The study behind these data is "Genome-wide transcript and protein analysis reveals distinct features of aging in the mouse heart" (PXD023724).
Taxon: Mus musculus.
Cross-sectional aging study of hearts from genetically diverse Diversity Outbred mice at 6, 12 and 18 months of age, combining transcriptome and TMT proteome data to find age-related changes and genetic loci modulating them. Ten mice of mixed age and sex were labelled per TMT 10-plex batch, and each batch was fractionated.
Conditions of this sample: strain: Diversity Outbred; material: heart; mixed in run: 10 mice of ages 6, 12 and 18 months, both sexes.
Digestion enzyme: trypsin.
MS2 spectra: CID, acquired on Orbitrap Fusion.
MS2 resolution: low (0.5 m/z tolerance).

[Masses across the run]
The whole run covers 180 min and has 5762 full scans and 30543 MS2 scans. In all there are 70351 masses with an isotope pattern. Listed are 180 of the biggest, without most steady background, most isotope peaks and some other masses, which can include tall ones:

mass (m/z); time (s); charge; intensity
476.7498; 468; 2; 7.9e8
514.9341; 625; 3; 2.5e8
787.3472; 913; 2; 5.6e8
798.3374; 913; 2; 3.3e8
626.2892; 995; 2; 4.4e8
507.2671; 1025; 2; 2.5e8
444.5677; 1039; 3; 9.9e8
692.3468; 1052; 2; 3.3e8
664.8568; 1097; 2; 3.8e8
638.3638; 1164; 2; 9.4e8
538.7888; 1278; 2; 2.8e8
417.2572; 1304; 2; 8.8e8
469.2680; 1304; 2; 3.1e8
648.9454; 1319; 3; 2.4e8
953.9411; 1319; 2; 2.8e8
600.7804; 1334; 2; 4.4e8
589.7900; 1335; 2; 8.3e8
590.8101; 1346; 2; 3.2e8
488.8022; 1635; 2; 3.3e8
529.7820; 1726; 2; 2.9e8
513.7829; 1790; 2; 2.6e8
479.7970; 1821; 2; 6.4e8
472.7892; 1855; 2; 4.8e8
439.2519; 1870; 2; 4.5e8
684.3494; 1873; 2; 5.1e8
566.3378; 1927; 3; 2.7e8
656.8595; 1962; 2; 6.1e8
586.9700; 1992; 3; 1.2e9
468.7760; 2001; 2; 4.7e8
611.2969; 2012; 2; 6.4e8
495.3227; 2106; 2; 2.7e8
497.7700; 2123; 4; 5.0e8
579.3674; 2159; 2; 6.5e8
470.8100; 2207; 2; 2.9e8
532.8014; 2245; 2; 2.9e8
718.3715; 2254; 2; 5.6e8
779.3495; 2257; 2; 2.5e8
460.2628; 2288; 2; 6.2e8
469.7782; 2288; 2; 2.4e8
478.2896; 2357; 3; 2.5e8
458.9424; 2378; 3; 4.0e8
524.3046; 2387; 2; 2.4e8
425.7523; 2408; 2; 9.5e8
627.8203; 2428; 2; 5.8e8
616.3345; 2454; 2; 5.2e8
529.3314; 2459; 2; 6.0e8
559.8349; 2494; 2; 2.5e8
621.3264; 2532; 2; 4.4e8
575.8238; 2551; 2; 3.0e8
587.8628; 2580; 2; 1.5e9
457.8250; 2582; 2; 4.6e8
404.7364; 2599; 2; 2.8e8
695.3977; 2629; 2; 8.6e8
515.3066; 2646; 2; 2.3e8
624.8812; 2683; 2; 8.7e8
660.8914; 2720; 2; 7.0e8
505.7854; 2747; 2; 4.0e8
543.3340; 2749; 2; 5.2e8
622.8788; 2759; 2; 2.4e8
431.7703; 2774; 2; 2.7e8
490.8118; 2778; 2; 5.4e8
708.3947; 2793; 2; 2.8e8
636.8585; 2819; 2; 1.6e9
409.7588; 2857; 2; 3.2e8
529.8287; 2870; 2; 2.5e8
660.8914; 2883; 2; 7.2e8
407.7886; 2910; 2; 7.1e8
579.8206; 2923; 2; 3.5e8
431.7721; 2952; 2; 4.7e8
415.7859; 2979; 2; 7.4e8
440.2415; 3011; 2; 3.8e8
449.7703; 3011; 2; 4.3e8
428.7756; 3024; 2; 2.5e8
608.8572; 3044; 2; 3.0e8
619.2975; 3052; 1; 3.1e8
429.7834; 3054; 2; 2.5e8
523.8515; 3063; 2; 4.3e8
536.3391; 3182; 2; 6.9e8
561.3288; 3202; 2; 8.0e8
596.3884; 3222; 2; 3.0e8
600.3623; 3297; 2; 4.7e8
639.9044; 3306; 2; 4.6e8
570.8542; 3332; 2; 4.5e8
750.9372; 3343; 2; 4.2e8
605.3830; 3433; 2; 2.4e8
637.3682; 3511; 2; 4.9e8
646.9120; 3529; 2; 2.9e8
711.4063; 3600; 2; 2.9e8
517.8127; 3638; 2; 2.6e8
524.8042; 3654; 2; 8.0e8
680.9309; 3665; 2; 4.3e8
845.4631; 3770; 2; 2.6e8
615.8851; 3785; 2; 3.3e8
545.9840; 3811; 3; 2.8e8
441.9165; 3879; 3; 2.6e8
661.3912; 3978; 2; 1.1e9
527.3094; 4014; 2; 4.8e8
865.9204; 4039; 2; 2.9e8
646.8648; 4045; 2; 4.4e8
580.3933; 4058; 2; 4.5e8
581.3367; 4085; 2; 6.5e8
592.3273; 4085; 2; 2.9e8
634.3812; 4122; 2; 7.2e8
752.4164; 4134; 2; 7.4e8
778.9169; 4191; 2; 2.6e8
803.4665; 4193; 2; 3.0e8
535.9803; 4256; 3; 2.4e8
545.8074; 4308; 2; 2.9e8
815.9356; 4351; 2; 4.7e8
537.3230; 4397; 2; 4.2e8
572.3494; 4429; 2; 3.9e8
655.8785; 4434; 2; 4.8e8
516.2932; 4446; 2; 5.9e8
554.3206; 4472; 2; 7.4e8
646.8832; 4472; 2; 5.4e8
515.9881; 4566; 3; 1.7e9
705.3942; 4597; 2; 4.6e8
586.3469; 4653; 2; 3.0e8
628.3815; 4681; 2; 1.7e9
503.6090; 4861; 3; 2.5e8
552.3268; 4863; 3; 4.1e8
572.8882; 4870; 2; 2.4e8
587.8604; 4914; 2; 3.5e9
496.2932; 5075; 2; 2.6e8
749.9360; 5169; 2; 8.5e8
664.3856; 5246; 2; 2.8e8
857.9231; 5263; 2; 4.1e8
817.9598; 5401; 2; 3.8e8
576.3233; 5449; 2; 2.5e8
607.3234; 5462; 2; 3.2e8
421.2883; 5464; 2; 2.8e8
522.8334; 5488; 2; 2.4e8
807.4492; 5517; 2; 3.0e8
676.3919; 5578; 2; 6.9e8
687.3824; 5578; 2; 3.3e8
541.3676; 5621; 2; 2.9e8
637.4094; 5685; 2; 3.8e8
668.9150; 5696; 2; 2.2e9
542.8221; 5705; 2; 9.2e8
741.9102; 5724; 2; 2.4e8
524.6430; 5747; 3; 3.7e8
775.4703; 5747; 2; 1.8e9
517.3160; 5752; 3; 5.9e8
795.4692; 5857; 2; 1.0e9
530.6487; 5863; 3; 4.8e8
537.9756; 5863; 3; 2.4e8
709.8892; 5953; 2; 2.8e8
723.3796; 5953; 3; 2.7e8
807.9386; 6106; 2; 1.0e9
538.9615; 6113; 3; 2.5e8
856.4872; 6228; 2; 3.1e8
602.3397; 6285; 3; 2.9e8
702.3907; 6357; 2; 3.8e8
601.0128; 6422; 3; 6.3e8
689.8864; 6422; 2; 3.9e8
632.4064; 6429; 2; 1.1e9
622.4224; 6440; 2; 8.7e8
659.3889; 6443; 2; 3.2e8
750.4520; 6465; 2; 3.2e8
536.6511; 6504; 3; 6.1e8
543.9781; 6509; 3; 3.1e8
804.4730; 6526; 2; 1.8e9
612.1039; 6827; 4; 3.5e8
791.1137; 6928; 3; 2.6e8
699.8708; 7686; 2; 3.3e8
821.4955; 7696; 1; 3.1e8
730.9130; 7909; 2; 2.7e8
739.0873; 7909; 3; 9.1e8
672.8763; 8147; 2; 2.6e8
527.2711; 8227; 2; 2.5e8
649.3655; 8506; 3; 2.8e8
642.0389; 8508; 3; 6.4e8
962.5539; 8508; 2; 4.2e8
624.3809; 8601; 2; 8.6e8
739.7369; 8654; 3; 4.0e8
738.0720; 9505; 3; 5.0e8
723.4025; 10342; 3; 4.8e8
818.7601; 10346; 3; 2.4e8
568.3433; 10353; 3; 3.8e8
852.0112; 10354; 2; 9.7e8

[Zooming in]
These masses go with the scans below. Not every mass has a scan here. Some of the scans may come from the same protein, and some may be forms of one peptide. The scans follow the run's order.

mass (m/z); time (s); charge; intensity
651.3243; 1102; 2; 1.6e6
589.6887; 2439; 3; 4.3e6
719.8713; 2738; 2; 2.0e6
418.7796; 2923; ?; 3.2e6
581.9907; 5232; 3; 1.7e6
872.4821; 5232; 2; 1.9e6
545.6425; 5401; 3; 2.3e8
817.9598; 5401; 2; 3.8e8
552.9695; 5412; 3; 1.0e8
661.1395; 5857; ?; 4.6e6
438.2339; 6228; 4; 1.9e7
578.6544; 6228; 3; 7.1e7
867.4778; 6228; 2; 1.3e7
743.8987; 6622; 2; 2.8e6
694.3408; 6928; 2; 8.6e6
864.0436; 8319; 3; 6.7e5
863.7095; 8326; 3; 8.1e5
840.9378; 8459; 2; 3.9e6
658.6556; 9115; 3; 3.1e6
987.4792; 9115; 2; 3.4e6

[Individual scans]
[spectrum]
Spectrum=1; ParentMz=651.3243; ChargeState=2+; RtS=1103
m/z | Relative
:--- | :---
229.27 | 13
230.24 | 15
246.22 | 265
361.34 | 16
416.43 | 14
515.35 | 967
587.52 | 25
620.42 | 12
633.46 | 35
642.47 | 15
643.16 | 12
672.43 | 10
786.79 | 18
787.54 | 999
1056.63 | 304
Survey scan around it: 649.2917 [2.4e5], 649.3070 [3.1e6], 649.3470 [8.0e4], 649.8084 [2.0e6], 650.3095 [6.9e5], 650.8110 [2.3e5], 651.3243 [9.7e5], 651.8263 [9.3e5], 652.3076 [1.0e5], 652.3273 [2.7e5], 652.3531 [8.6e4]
Matches:
#1 (tmt)-WQQDPGDAR, probability 99%
Marked peaks:
  787.54 b4+
  515.35 y5+
  1056.63 b7+
  246.22 y2+
  361.34 y3+
  416.43 b1+
  229.27 y2-NH3+

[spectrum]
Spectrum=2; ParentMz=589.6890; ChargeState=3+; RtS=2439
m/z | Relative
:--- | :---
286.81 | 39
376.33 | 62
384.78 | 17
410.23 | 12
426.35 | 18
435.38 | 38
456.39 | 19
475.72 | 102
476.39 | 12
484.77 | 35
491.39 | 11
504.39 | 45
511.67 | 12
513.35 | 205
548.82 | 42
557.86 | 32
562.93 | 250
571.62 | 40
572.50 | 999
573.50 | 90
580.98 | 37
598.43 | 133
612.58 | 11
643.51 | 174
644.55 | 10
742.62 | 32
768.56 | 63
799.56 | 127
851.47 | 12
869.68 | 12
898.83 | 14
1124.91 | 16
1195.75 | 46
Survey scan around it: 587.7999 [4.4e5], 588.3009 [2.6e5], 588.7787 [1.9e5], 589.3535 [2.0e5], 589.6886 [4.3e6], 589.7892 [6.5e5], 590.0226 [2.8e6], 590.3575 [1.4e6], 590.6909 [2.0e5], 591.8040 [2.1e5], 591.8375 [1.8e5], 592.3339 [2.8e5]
Matches:
#1 (tmt)-SHSAGVTVGVAPVK(tmt), probability 99%
Marked peaks:
  572.50 y3+
  562.93 b10++
  513.35 a3+ or b9++
  643.51 y4+
  598.43 b11++
  799.56 y6+
  475.72 b8-H2O++
  573.50 y3+ 13C
  768.56 b6+
  376.33 y1+
  1195.75 b11+
  504.39 b9-H2O++
  286.81 y3++
  435.38 b7++
  742.62 y5+
  644.55 y4+ 13C

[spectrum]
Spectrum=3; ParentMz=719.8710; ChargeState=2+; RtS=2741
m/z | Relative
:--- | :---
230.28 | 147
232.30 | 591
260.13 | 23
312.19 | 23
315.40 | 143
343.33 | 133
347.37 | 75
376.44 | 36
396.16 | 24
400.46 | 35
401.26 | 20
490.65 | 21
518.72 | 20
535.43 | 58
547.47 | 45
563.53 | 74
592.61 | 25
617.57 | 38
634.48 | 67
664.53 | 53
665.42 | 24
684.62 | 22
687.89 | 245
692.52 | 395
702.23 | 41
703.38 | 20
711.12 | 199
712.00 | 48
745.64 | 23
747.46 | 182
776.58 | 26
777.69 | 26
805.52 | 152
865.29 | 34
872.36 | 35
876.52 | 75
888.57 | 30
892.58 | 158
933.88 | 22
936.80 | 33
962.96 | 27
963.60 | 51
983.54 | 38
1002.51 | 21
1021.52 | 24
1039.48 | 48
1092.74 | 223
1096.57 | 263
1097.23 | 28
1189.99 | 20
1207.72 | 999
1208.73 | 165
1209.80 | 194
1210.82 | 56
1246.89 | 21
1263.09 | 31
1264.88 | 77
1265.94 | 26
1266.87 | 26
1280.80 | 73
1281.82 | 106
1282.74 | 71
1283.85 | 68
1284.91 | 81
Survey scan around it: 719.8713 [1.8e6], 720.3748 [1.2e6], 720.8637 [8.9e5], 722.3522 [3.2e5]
Matches:
#1 (tmt)-LGYEISAEDGR, probability 99%
Marked peaks:
  1207.72 b9+
  232.30 y2+
  692.52 b4+
  1096.57 y10+
  1092.74 b8+
  711.12 prec-H2O++
  747.46 y7+
  1208.73 b9+ 13C
  892.58 b6+
  805.52 b5+
  315.40 a1+
  343.33 b1+
  1264.88 b10+
  347.37 y3+
  876.52 y8+
  563.53 b3+
  634.48 y6+
  535.43 a3+
  664.53 a4+
  963.60 b7+
  547.47 y5+
  400.46 b2+
  1265.94 b10+ 13C
  1021.52 y9-H2O+

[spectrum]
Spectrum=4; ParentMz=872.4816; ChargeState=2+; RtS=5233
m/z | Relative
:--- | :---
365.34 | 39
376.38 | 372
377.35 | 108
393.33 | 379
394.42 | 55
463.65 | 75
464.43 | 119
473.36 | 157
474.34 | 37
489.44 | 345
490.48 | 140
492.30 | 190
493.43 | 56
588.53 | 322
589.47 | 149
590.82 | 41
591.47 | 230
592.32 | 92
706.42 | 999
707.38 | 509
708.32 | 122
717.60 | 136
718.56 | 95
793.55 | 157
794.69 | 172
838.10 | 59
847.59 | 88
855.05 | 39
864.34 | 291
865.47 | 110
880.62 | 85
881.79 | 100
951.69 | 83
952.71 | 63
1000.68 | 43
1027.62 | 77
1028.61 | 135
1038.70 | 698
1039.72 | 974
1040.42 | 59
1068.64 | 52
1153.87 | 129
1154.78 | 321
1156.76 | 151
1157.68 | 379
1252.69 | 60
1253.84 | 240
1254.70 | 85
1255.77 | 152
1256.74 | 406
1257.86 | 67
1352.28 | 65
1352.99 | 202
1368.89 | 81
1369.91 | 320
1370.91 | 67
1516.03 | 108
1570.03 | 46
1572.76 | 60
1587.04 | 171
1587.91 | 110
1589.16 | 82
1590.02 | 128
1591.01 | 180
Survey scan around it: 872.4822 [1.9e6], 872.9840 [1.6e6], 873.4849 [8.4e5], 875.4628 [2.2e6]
Matches:
#1 (tmt)-M(diox)VVDSAYEVIK(tmt), probability 90%
Marked peaks:
  706.42 b4+
  1038.70 y7+
  707.38 b4+ 13C
  393.33 b1+
  376.38 y1+
  489.44 y2+
  588.53 y3+
  591.47 b3+
  492.30 b2+
  793.55 b5+
  1255.77 b9+
  1156.76 b8+
  589.47 y3+ 13C
  490.48 y2+ 13C
  717.60 y4+
  1153.87 y8+
  464.43 a2+
  377.35 y1+ 13C
  592.32 b3+ 13C
  880.62 y5+
  951.69 y6+
  1368.89 b10+
  1027.62 b7+
  952.71 y6+ 13C
  1252.69 y9+
  493.43 b2+ 13C
  394.42 b1+ 13C
  365.34 a1+

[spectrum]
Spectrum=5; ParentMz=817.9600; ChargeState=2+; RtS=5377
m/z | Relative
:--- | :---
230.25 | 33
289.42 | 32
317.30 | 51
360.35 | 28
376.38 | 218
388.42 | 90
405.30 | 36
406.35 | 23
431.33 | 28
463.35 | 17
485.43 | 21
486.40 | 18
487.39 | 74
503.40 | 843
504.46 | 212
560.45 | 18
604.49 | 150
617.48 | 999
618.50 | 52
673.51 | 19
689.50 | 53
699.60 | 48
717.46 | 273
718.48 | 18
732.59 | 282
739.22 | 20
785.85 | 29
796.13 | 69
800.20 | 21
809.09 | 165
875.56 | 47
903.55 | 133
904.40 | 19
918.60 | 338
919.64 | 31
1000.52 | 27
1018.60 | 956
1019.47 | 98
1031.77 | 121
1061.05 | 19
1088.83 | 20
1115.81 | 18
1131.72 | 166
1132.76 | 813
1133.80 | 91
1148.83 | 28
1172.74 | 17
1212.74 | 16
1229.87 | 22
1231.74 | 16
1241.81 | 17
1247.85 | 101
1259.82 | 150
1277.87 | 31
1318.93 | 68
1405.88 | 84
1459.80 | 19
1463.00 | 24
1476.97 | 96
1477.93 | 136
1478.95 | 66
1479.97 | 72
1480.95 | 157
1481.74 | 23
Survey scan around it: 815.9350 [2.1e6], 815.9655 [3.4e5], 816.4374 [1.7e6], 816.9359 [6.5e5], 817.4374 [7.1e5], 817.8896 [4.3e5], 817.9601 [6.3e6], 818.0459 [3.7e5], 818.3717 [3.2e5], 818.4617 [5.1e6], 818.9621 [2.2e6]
Matches:
#1 (tmt)-SADTLWDIQK(tmt), probability 99%
Marked peaks:
  617.48 y3+
  1018.60 b7+
  503.40 b3+
  1132.76 y7+
  918.60 y5+
  732.59 y4+
  717.46 b5+
  376.38 y1+
  504.46 y2+
  1131.72 b8+
  809.09 prec-H2O++
  604.49 b4+
  1259.82 b9+
  903.55 b6+
  1031.77 y6+
  1247.85 y8+
  1019.47 b7+ 13C
  1133.80 y7+ 13C
  388.42 b2+
  487.39 y2-NH3+
  1318.93 y9+
  689.50 a5+
  618.50 y3+ 13C
  317.30 b1+
  699.60 b5-H2O+
  875.56 a6+
  289.42 a1+
  919.64 y5+ 13C
  360.35 a2+
  1000.52 b7-H2O+
  1229.87 y8-H2O+
  485.43 b3-H2O+
  904.40 b6+ 13C
  718.48 b5+ 13C
  1241.81 b9-H2O+

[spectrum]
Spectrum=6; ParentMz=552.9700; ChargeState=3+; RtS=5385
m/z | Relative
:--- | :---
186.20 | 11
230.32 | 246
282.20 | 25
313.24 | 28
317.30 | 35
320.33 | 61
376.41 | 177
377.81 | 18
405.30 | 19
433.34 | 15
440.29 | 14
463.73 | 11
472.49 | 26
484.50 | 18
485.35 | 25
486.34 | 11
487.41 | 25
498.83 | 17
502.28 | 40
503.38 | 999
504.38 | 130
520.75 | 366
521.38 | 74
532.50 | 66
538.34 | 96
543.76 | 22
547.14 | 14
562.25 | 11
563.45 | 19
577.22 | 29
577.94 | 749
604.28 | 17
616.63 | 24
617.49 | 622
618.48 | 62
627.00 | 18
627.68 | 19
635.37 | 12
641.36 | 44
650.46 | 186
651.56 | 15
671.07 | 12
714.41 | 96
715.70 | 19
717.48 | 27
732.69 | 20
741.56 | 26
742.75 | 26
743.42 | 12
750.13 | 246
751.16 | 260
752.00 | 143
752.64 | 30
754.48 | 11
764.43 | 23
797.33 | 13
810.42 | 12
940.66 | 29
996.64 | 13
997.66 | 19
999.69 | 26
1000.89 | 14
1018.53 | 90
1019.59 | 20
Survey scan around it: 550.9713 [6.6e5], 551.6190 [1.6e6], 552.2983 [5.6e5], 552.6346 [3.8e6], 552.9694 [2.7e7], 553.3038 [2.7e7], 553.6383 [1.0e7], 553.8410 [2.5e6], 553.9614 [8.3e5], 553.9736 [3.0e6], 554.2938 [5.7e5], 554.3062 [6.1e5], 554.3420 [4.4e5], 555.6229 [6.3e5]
Against scan 5, the neutral mass is about 21.98 Da heavier. Recurring here: that scan's b1+, b3+, b5+, y1+, y2+ and y3+. Moved by the same mass: scan 5's y5+ to 940.66.
Matches:
#1 (tmt)-SADTLWDIQK(tmt) plus a sodium ion in place of a proton (+21.982 Da), site not determined, probability 90%
Marked peaks:
  503.38 b3+
  577.94 y7++
  617.49 y3+
  520.75 b7++
  376.41 y1+
  504.38 y2+
  618.48 y3+ 13C
  641.36 b9++
  317.30 b1+
  940.66 y5+
  717.48 b5+
  487.41 y2-NH3+
  485.35 b3-H2O+

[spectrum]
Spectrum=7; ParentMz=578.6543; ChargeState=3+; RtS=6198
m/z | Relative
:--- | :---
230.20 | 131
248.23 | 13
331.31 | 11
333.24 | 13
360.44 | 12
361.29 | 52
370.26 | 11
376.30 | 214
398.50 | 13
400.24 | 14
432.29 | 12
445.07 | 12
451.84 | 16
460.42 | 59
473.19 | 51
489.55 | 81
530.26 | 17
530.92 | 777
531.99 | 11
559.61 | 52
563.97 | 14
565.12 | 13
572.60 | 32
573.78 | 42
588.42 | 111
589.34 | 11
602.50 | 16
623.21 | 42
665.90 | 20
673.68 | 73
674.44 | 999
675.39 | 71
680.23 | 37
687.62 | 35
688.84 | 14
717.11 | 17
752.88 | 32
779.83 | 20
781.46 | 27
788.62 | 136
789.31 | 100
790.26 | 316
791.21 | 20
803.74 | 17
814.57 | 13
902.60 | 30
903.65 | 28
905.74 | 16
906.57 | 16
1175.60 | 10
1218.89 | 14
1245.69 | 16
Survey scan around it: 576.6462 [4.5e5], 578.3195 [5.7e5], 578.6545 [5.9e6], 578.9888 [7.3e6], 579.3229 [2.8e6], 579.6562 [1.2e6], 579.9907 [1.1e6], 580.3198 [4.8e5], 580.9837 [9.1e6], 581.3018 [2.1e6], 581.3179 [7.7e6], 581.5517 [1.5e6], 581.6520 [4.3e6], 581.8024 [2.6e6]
Matches: no reliable match

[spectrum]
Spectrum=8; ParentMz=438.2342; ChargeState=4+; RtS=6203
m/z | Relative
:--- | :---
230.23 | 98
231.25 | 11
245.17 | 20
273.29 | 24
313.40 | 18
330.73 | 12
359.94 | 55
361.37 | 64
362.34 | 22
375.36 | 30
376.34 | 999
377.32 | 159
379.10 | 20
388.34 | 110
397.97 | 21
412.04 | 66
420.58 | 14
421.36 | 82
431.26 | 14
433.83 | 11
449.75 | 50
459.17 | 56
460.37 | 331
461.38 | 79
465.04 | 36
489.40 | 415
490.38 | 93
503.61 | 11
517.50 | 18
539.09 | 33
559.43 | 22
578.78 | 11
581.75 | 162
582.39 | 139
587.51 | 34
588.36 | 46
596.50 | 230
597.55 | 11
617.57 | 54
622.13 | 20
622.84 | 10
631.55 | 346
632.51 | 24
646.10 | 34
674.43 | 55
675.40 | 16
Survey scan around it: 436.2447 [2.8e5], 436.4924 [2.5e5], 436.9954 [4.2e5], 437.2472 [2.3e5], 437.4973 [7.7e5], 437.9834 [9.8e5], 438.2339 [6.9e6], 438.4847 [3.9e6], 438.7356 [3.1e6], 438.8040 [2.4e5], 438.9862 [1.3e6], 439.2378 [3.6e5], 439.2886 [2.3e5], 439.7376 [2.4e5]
Matches: no peptide assigned

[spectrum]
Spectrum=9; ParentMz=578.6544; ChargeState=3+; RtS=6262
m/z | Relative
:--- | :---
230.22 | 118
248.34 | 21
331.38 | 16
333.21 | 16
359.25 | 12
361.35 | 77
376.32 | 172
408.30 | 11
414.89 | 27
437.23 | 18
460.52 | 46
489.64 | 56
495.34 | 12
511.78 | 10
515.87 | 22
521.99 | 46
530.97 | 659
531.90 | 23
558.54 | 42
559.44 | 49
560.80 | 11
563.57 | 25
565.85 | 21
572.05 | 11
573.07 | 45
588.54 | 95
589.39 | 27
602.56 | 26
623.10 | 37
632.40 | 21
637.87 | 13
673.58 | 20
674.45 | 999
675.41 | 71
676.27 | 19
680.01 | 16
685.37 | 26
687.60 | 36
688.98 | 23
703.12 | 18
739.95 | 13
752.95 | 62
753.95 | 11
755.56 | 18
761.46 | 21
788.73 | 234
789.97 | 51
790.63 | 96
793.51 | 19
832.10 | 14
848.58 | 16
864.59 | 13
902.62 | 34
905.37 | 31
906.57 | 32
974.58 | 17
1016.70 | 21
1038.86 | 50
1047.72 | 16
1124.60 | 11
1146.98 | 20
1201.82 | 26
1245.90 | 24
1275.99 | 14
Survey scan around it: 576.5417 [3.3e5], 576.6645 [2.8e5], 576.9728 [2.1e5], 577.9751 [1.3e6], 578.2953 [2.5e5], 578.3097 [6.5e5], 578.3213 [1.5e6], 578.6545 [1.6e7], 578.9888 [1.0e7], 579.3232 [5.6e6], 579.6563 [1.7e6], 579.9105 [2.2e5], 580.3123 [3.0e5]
Matches:
#1 (tmt)-MVVDSAYEVIK(tmt) + a sodium ion in place of a proton (+21.982 Da) (site open), probability 90%
Marked peaks:
  674.45 b4+
  530.97 y7++
  376.32 y1+
  588.54 y3+
  361.35 b1+
  675.41 b4+ 13C
  559.44 b3+
  521.99 y7-H2O++
  460.52 b2+
  687.60 y10++
  902.62 y5+
  589.39 y3+ 13C
  761.46 b5+

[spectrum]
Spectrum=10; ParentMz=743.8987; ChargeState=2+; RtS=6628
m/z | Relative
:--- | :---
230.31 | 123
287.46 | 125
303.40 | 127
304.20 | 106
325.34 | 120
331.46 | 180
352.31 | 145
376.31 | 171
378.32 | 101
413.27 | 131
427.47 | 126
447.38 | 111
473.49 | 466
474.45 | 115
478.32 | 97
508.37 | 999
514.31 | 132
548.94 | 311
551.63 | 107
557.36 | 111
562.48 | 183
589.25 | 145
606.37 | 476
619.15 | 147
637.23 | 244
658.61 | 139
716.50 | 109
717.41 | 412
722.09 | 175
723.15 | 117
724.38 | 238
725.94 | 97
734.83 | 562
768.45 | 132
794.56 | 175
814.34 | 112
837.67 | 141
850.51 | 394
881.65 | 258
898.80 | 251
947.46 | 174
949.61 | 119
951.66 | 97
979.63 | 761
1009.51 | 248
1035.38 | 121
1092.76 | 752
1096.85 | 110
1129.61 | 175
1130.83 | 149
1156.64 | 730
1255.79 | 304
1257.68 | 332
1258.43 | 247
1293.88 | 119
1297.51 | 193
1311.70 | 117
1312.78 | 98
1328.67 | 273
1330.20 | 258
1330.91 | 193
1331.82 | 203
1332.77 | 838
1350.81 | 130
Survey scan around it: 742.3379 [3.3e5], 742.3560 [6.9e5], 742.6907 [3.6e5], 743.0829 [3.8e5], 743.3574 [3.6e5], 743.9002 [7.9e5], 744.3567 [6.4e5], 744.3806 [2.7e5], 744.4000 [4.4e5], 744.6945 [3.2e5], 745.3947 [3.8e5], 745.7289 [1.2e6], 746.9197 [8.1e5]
Matches:
#1 (tmt)-TFQLMELYGR, probability 99%
Marked peaks:
  508.37 y4+
  979.63 b6+
  1092.76 b7+
  1156.64 y9+
  734.83 prec-H2O++
  606.37 b3+
  850.51 b5+
  1255.79 b8+
  881.65 y7+
  1009.51 y8+
  637.23 y5+
  331.46 b1+
  589.25 b3-NH3+
  768.45 y6+
  303.40 a1+
  378.32 y3-NH3+
  478.32 b2+

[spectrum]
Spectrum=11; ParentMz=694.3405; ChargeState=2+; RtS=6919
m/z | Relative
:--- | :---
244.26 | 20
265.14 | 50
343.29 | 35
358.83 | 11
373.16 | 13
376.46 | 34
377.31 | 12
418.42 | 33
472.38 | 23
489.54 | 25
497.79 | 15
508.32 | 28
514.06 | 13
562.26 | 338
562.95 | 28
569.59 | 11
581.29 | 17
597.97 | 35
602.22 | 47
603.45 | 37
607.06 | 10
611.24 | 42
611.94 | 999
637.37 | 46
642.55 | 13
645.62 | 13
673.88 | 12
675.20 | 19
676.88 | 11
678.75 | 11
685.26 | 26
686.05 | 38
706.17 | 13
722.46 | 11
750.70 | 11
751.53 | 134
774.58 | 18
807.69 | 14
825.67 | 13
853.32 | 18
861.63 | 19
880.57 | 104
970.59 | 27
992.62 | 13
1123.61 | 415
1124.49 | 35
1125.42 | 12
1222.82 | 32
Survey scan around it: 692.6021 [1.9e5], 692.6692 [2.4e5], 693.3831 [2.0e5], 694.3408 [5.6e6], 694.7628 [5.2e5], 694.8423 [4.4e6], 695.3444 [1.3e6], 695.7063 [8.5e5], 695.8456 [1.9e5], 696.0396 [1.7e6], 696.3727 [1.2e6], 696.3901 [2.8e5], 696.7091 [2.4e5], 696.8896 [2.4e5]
Matches:
#1 (tmt)-GMYGIENEVF, probability 99%
Marked peaks:
  1123.61 b8+
  751.53 b5+
  880.57 b6+
  265.14 y2+
  637.37 y5+
  1124.49 b8+ 13C
  418.42 b2+
  1222.82 b9+
  508.32 y4+
  970.59 y8+

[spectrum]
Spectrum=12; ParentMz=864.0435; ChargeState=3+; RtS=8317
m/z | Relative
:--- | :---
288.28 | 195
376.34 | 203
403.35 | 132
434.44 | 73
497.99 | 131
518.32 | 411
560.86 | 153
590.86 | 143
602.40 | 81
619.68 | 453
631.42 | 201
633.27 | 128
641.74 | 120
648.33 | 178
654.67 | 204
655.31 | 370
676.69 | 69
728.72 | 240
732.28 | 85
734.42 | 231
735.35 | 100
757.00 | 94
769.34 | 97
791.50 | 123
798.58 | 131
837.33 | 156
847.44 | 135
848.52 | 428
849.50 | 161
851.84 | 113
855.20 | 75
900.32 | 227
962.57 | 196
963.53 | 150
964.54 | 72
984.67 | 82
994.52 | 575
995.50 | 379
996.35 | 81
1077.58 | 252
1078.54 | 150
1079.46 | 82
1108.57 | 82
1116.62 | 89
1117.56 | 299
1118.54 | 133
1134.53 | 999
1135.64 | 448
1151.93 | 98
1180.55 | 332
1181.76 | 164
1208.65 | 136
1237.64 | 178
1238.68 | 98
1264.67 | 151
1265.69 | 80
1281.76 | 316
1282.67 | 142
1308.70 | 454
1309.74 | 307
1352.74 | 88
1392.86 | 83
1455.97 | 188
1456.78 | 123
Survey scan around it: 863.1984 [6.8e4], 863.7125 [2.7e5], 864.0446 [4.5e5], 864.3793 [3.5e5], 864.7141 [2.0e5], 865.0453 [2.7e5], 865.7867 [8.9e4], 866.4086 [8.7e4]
Matches:
#1 (tmt)-MC(cam)VNMEWGAFGDNGC(cam)LDDLR isolated at M+1, probability 70%
#2 (tmt)-MC(cam)VNMEWGAFGDN(deam)GC(cam)LDDLR, probability 20%
#3 (tmt)-MC(cam)VN(deam)MEWGAFGDNGC(cam)LDDLR, probability 10%
Marked peaks for the leading candidate:
  1134.53 y10+
  994.52 b6+
  1308.70 b9+
  1135.64 y10+ 13C
  848.52 y7+
  518.32 y4+
  995.50 b6+ 13C
  1180.55 b7+
  1281.76 y11+
  1309.74 b9+ 13C
  1117.56 y10-NH3+
  1077.58 y9+
  728.72 b10++
  734.42 b4+
  631.42 y5+
  962.57 y8+
  288.28 y2+
  1237.64 b8+
  849.50 y7+ 13C
  963.53 y8+ 13C
  1078.54 y9+ 13C
  1282.67 y11+ 13C
  847.44 b5-H2O+
  1118.54 y10-NH3+ 13C
  403.35 y3+
  497.99 b6++
  798.58 y14++
  791.50 y6+
  641.74 y11++
  735.35 b4+ 13C
  1238.68 b8+ 13C
  757.00 b11++
  1352.74 y12+
  602.40 b3-H2O+
  676.69 y12++

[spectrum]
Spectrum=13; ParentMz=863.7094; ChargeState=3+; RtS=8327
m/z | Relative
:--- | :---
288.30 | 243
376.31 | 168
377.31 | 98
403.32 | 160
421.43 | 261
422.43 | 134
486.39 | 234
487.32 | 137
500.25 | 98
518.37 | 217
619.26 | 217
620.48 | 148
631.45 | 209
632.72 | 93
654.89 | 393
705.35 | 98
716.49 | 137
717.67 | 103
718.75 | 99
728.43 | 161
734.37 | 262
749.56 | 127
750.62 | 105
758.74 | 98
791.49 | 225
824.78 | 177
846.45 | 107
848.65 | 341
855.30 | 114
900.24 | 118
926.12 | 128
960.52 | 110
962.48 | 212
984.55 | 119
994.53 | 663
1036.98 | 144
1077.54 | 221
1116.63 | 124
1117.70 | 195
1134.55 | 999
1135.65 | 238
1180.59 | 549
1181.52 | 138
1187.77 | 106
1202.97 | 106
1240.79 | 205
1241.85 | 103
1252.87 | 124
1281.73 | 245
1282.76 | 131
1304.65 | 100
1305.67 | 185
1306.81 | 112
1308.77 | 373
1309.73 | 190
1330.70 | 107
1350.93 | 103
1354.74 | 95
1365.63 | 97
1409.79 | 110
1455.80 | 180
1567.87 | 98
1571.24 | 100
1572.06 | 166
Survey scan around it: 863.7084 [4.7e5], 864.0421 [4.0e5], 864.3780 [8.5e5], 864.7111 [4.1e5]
Matches:
#1 (tmt)-MC(cam)VNMEWGAFGDNGC(cam)LDDLR, probability 99%
Marked peaks:
  1134.55 y10+
  994.53 b6+
  1180.59 b7+
  654.89 b9++
  1308.77 b9+
  848.65 y7+
  734.37 b4+
  1281.73 y11+
  288.30 y2+
  1135.65 y10+ 13C
  791.49 y6+
  1077.54 y9+
  518.37 y4+
  962.48 y8+
  631.45 y5+
  1309.73 b9+ 13C
  1455.80 b10+
  728.43 b10++
  403.32 y3+
  1181.52 b7+ 13C
  716.49 b4-H2O+
  1282.76 y11+ 13C
  900.24 b14++
  1409.79 y13+
  705.35 y13++

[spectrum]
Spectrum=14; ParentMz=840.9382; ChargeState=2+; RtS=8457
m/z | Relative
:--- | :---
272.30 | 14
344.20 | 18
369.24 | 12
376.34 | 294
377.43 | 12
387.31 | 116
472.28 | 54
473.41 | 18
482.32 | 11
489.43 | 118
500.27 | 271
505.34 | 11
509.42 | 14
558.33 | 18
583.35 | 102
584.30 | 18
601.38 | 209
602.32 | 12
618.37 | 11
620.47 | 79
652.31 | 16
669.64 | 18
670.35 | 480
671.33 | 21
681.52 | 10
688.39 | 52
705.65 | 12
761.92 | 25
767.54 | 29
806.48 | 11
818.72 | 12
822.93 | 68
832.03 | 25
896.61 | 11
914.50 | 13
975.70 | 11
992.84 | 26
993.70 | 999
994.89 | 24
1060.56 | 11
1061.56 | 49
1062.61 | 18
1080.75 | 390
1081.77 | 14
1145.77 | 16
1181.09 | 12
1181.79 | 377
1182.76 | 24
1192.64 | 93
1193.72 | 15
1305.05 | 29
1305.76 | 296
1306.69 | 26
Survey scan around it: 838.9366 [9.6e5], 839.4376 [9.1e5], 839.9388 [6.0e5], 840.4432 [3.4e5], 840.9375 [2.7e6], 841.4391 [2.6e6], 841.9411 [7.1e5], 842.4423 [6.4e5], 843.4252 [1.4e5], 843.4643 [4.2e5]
Matches:
#1 (tmt)-GSVEEMMSQPK(tmt), probability 75%
#2 (tmt)-GSVEEMMSPQK(tmt), probability 10%
#3 other, probability 15%
Marked peaks for the leading candidate:
  993.70 b7+
  1080.75 b8+
  1305.76 b10+
  376.34 y1+
  601.38 y3+
  583.35 y3-H2O+
  688.39 y4+
  1061.56 y7-H2O+
  1306.69 b10+ 13C
  832.03 prec-H2O++
  994.89 b7+ 13C
  584.30 y3-H2O+ 13C
  1081.77 b8+ 13C
  377.43 y1+ 13C

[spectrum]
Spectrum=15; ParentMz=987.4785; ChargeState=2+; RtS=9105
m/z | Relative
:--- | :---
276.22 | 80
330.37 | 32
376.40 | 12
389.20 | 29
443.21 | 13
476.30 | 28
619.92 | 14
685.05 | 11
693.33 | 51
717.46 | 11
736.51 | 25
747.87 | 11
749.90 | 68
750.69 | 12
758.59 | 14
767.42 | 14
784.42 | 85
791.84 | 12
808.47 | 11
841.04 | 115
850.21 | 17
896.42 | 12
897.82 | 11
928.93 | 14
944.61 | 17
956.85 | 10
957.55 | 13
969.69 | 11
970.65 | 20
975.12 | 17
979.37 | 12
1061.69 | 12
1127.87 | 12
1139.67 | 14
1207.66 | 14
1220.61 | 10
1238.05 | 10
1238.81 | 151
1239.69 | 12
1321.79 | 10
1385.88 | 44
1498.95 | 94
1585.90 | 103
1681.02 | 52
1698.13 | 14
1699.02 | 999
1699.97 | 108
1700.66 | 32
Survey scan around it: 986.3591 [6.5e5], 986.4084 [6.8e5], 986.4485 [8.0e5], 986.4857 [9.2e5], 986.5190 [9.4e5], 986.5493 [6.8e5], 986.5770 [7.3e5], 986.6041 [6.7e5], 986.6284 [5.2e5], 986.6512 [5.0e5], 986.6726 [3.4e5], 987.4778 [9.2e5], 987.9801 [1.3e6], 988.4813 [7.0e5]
Matches:
#1 (tmt)-GM(ox)YGIENEVFLSLPC(cam), probability 99%
Marked peaks:
  1699.02 b13+
  1238.81 b9+
  1699.97 b13+ 13C
  1585.90 b12+
  1498.95 b11+
  276.22 y2+
  1681.02 b13-H2O+
  1385.88 b10+
  389.20 y3+
  476.30 y4+
  736.51 y6+
  1139.67 b8+
  1239.69 b9+ 13C

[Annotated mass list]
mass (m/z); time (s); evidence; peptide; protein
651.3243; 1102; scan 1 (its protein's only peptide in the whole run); (tmt)-WQQDPGDAR; Alpk3 (rests on one peptide)
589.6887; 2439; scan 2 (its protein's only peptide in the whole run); (tmt)-SHSAGVTVGVAPVK(tmt); C8a (rests on one peptide)
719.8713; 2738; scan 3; (tmt)-LGYEISAEDGR; Tns2
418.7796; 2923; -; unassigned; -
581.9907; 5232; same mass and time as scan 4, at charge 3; (tmt)-M(diox)VVDSAYEVIK(tmt); Ldhb
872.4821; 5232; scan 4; (tmt)-M(diox)VVDSAYEVIK(tmt); Ldhb
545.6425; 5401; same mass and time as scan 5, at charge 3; (tmt)-SADTLWDIQK(tmt); Ldhb
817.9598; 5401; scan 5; (tmt)-SADTLWDIQK(tmt); Ldhb
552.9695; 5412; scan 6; (tmt)-SADTLWDIQK(tmt) with a sodium ion in place of a proton (+21.982 Da) (unlocalised); Ldhb
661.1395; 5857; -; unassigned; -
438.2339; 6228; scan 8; unassigned; -
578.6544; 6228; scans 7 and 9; (tmt)-MVVDSAYEVIK(tmt) with a sodium ion in place of a proton (+21.982 Da); the site is not settled; Ldhb
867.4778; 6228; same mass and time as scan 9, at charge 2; (tmt)-MVVDSAYEVIK(tmt), carrying a sodium ion in place of a proton (+21.982 Da) at an undetermined site; Ldhb
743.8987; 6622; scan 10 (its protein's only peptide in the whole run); (tmt)-TFQLMELYGR; Mup20 (or a close relative) (rests on one peptide)
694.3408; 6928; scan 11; (tmt)-GMYGIENEVF; Ldhb
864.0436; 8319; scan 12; (tmt)-MC(cam)VNMEWGAFGDNGC(cam)LDDLR isolated at M+1 (uncertain); Hk2
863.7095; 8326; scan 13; (tmt)-MC(cam)VNMEWGAFGDNGC(cam)LDDLR; Hk2
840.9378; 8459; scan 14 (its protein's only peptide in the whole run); (tmt)-GSVEEMMSQPK(tmt) (uncertain); Tex2, if the peptide is right (rests on one peptide)
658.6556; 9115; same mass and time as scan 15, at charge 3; (tmt)-GM(ox)YGIENEVFLSLPC(cam); Ldhb
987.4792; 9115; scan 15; (tmt)-GM(ox)YGIENEVFLSLPC(cam); Ldhb

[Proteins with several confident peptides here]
- Scans 4, 5, 6, 9, 11 and 15: 4 peptides of L-lactate dehydrogenase B chain (Ldhb, P16125). These scans cover residues 234-244, 280-294 and 320-329 of its 334 residues.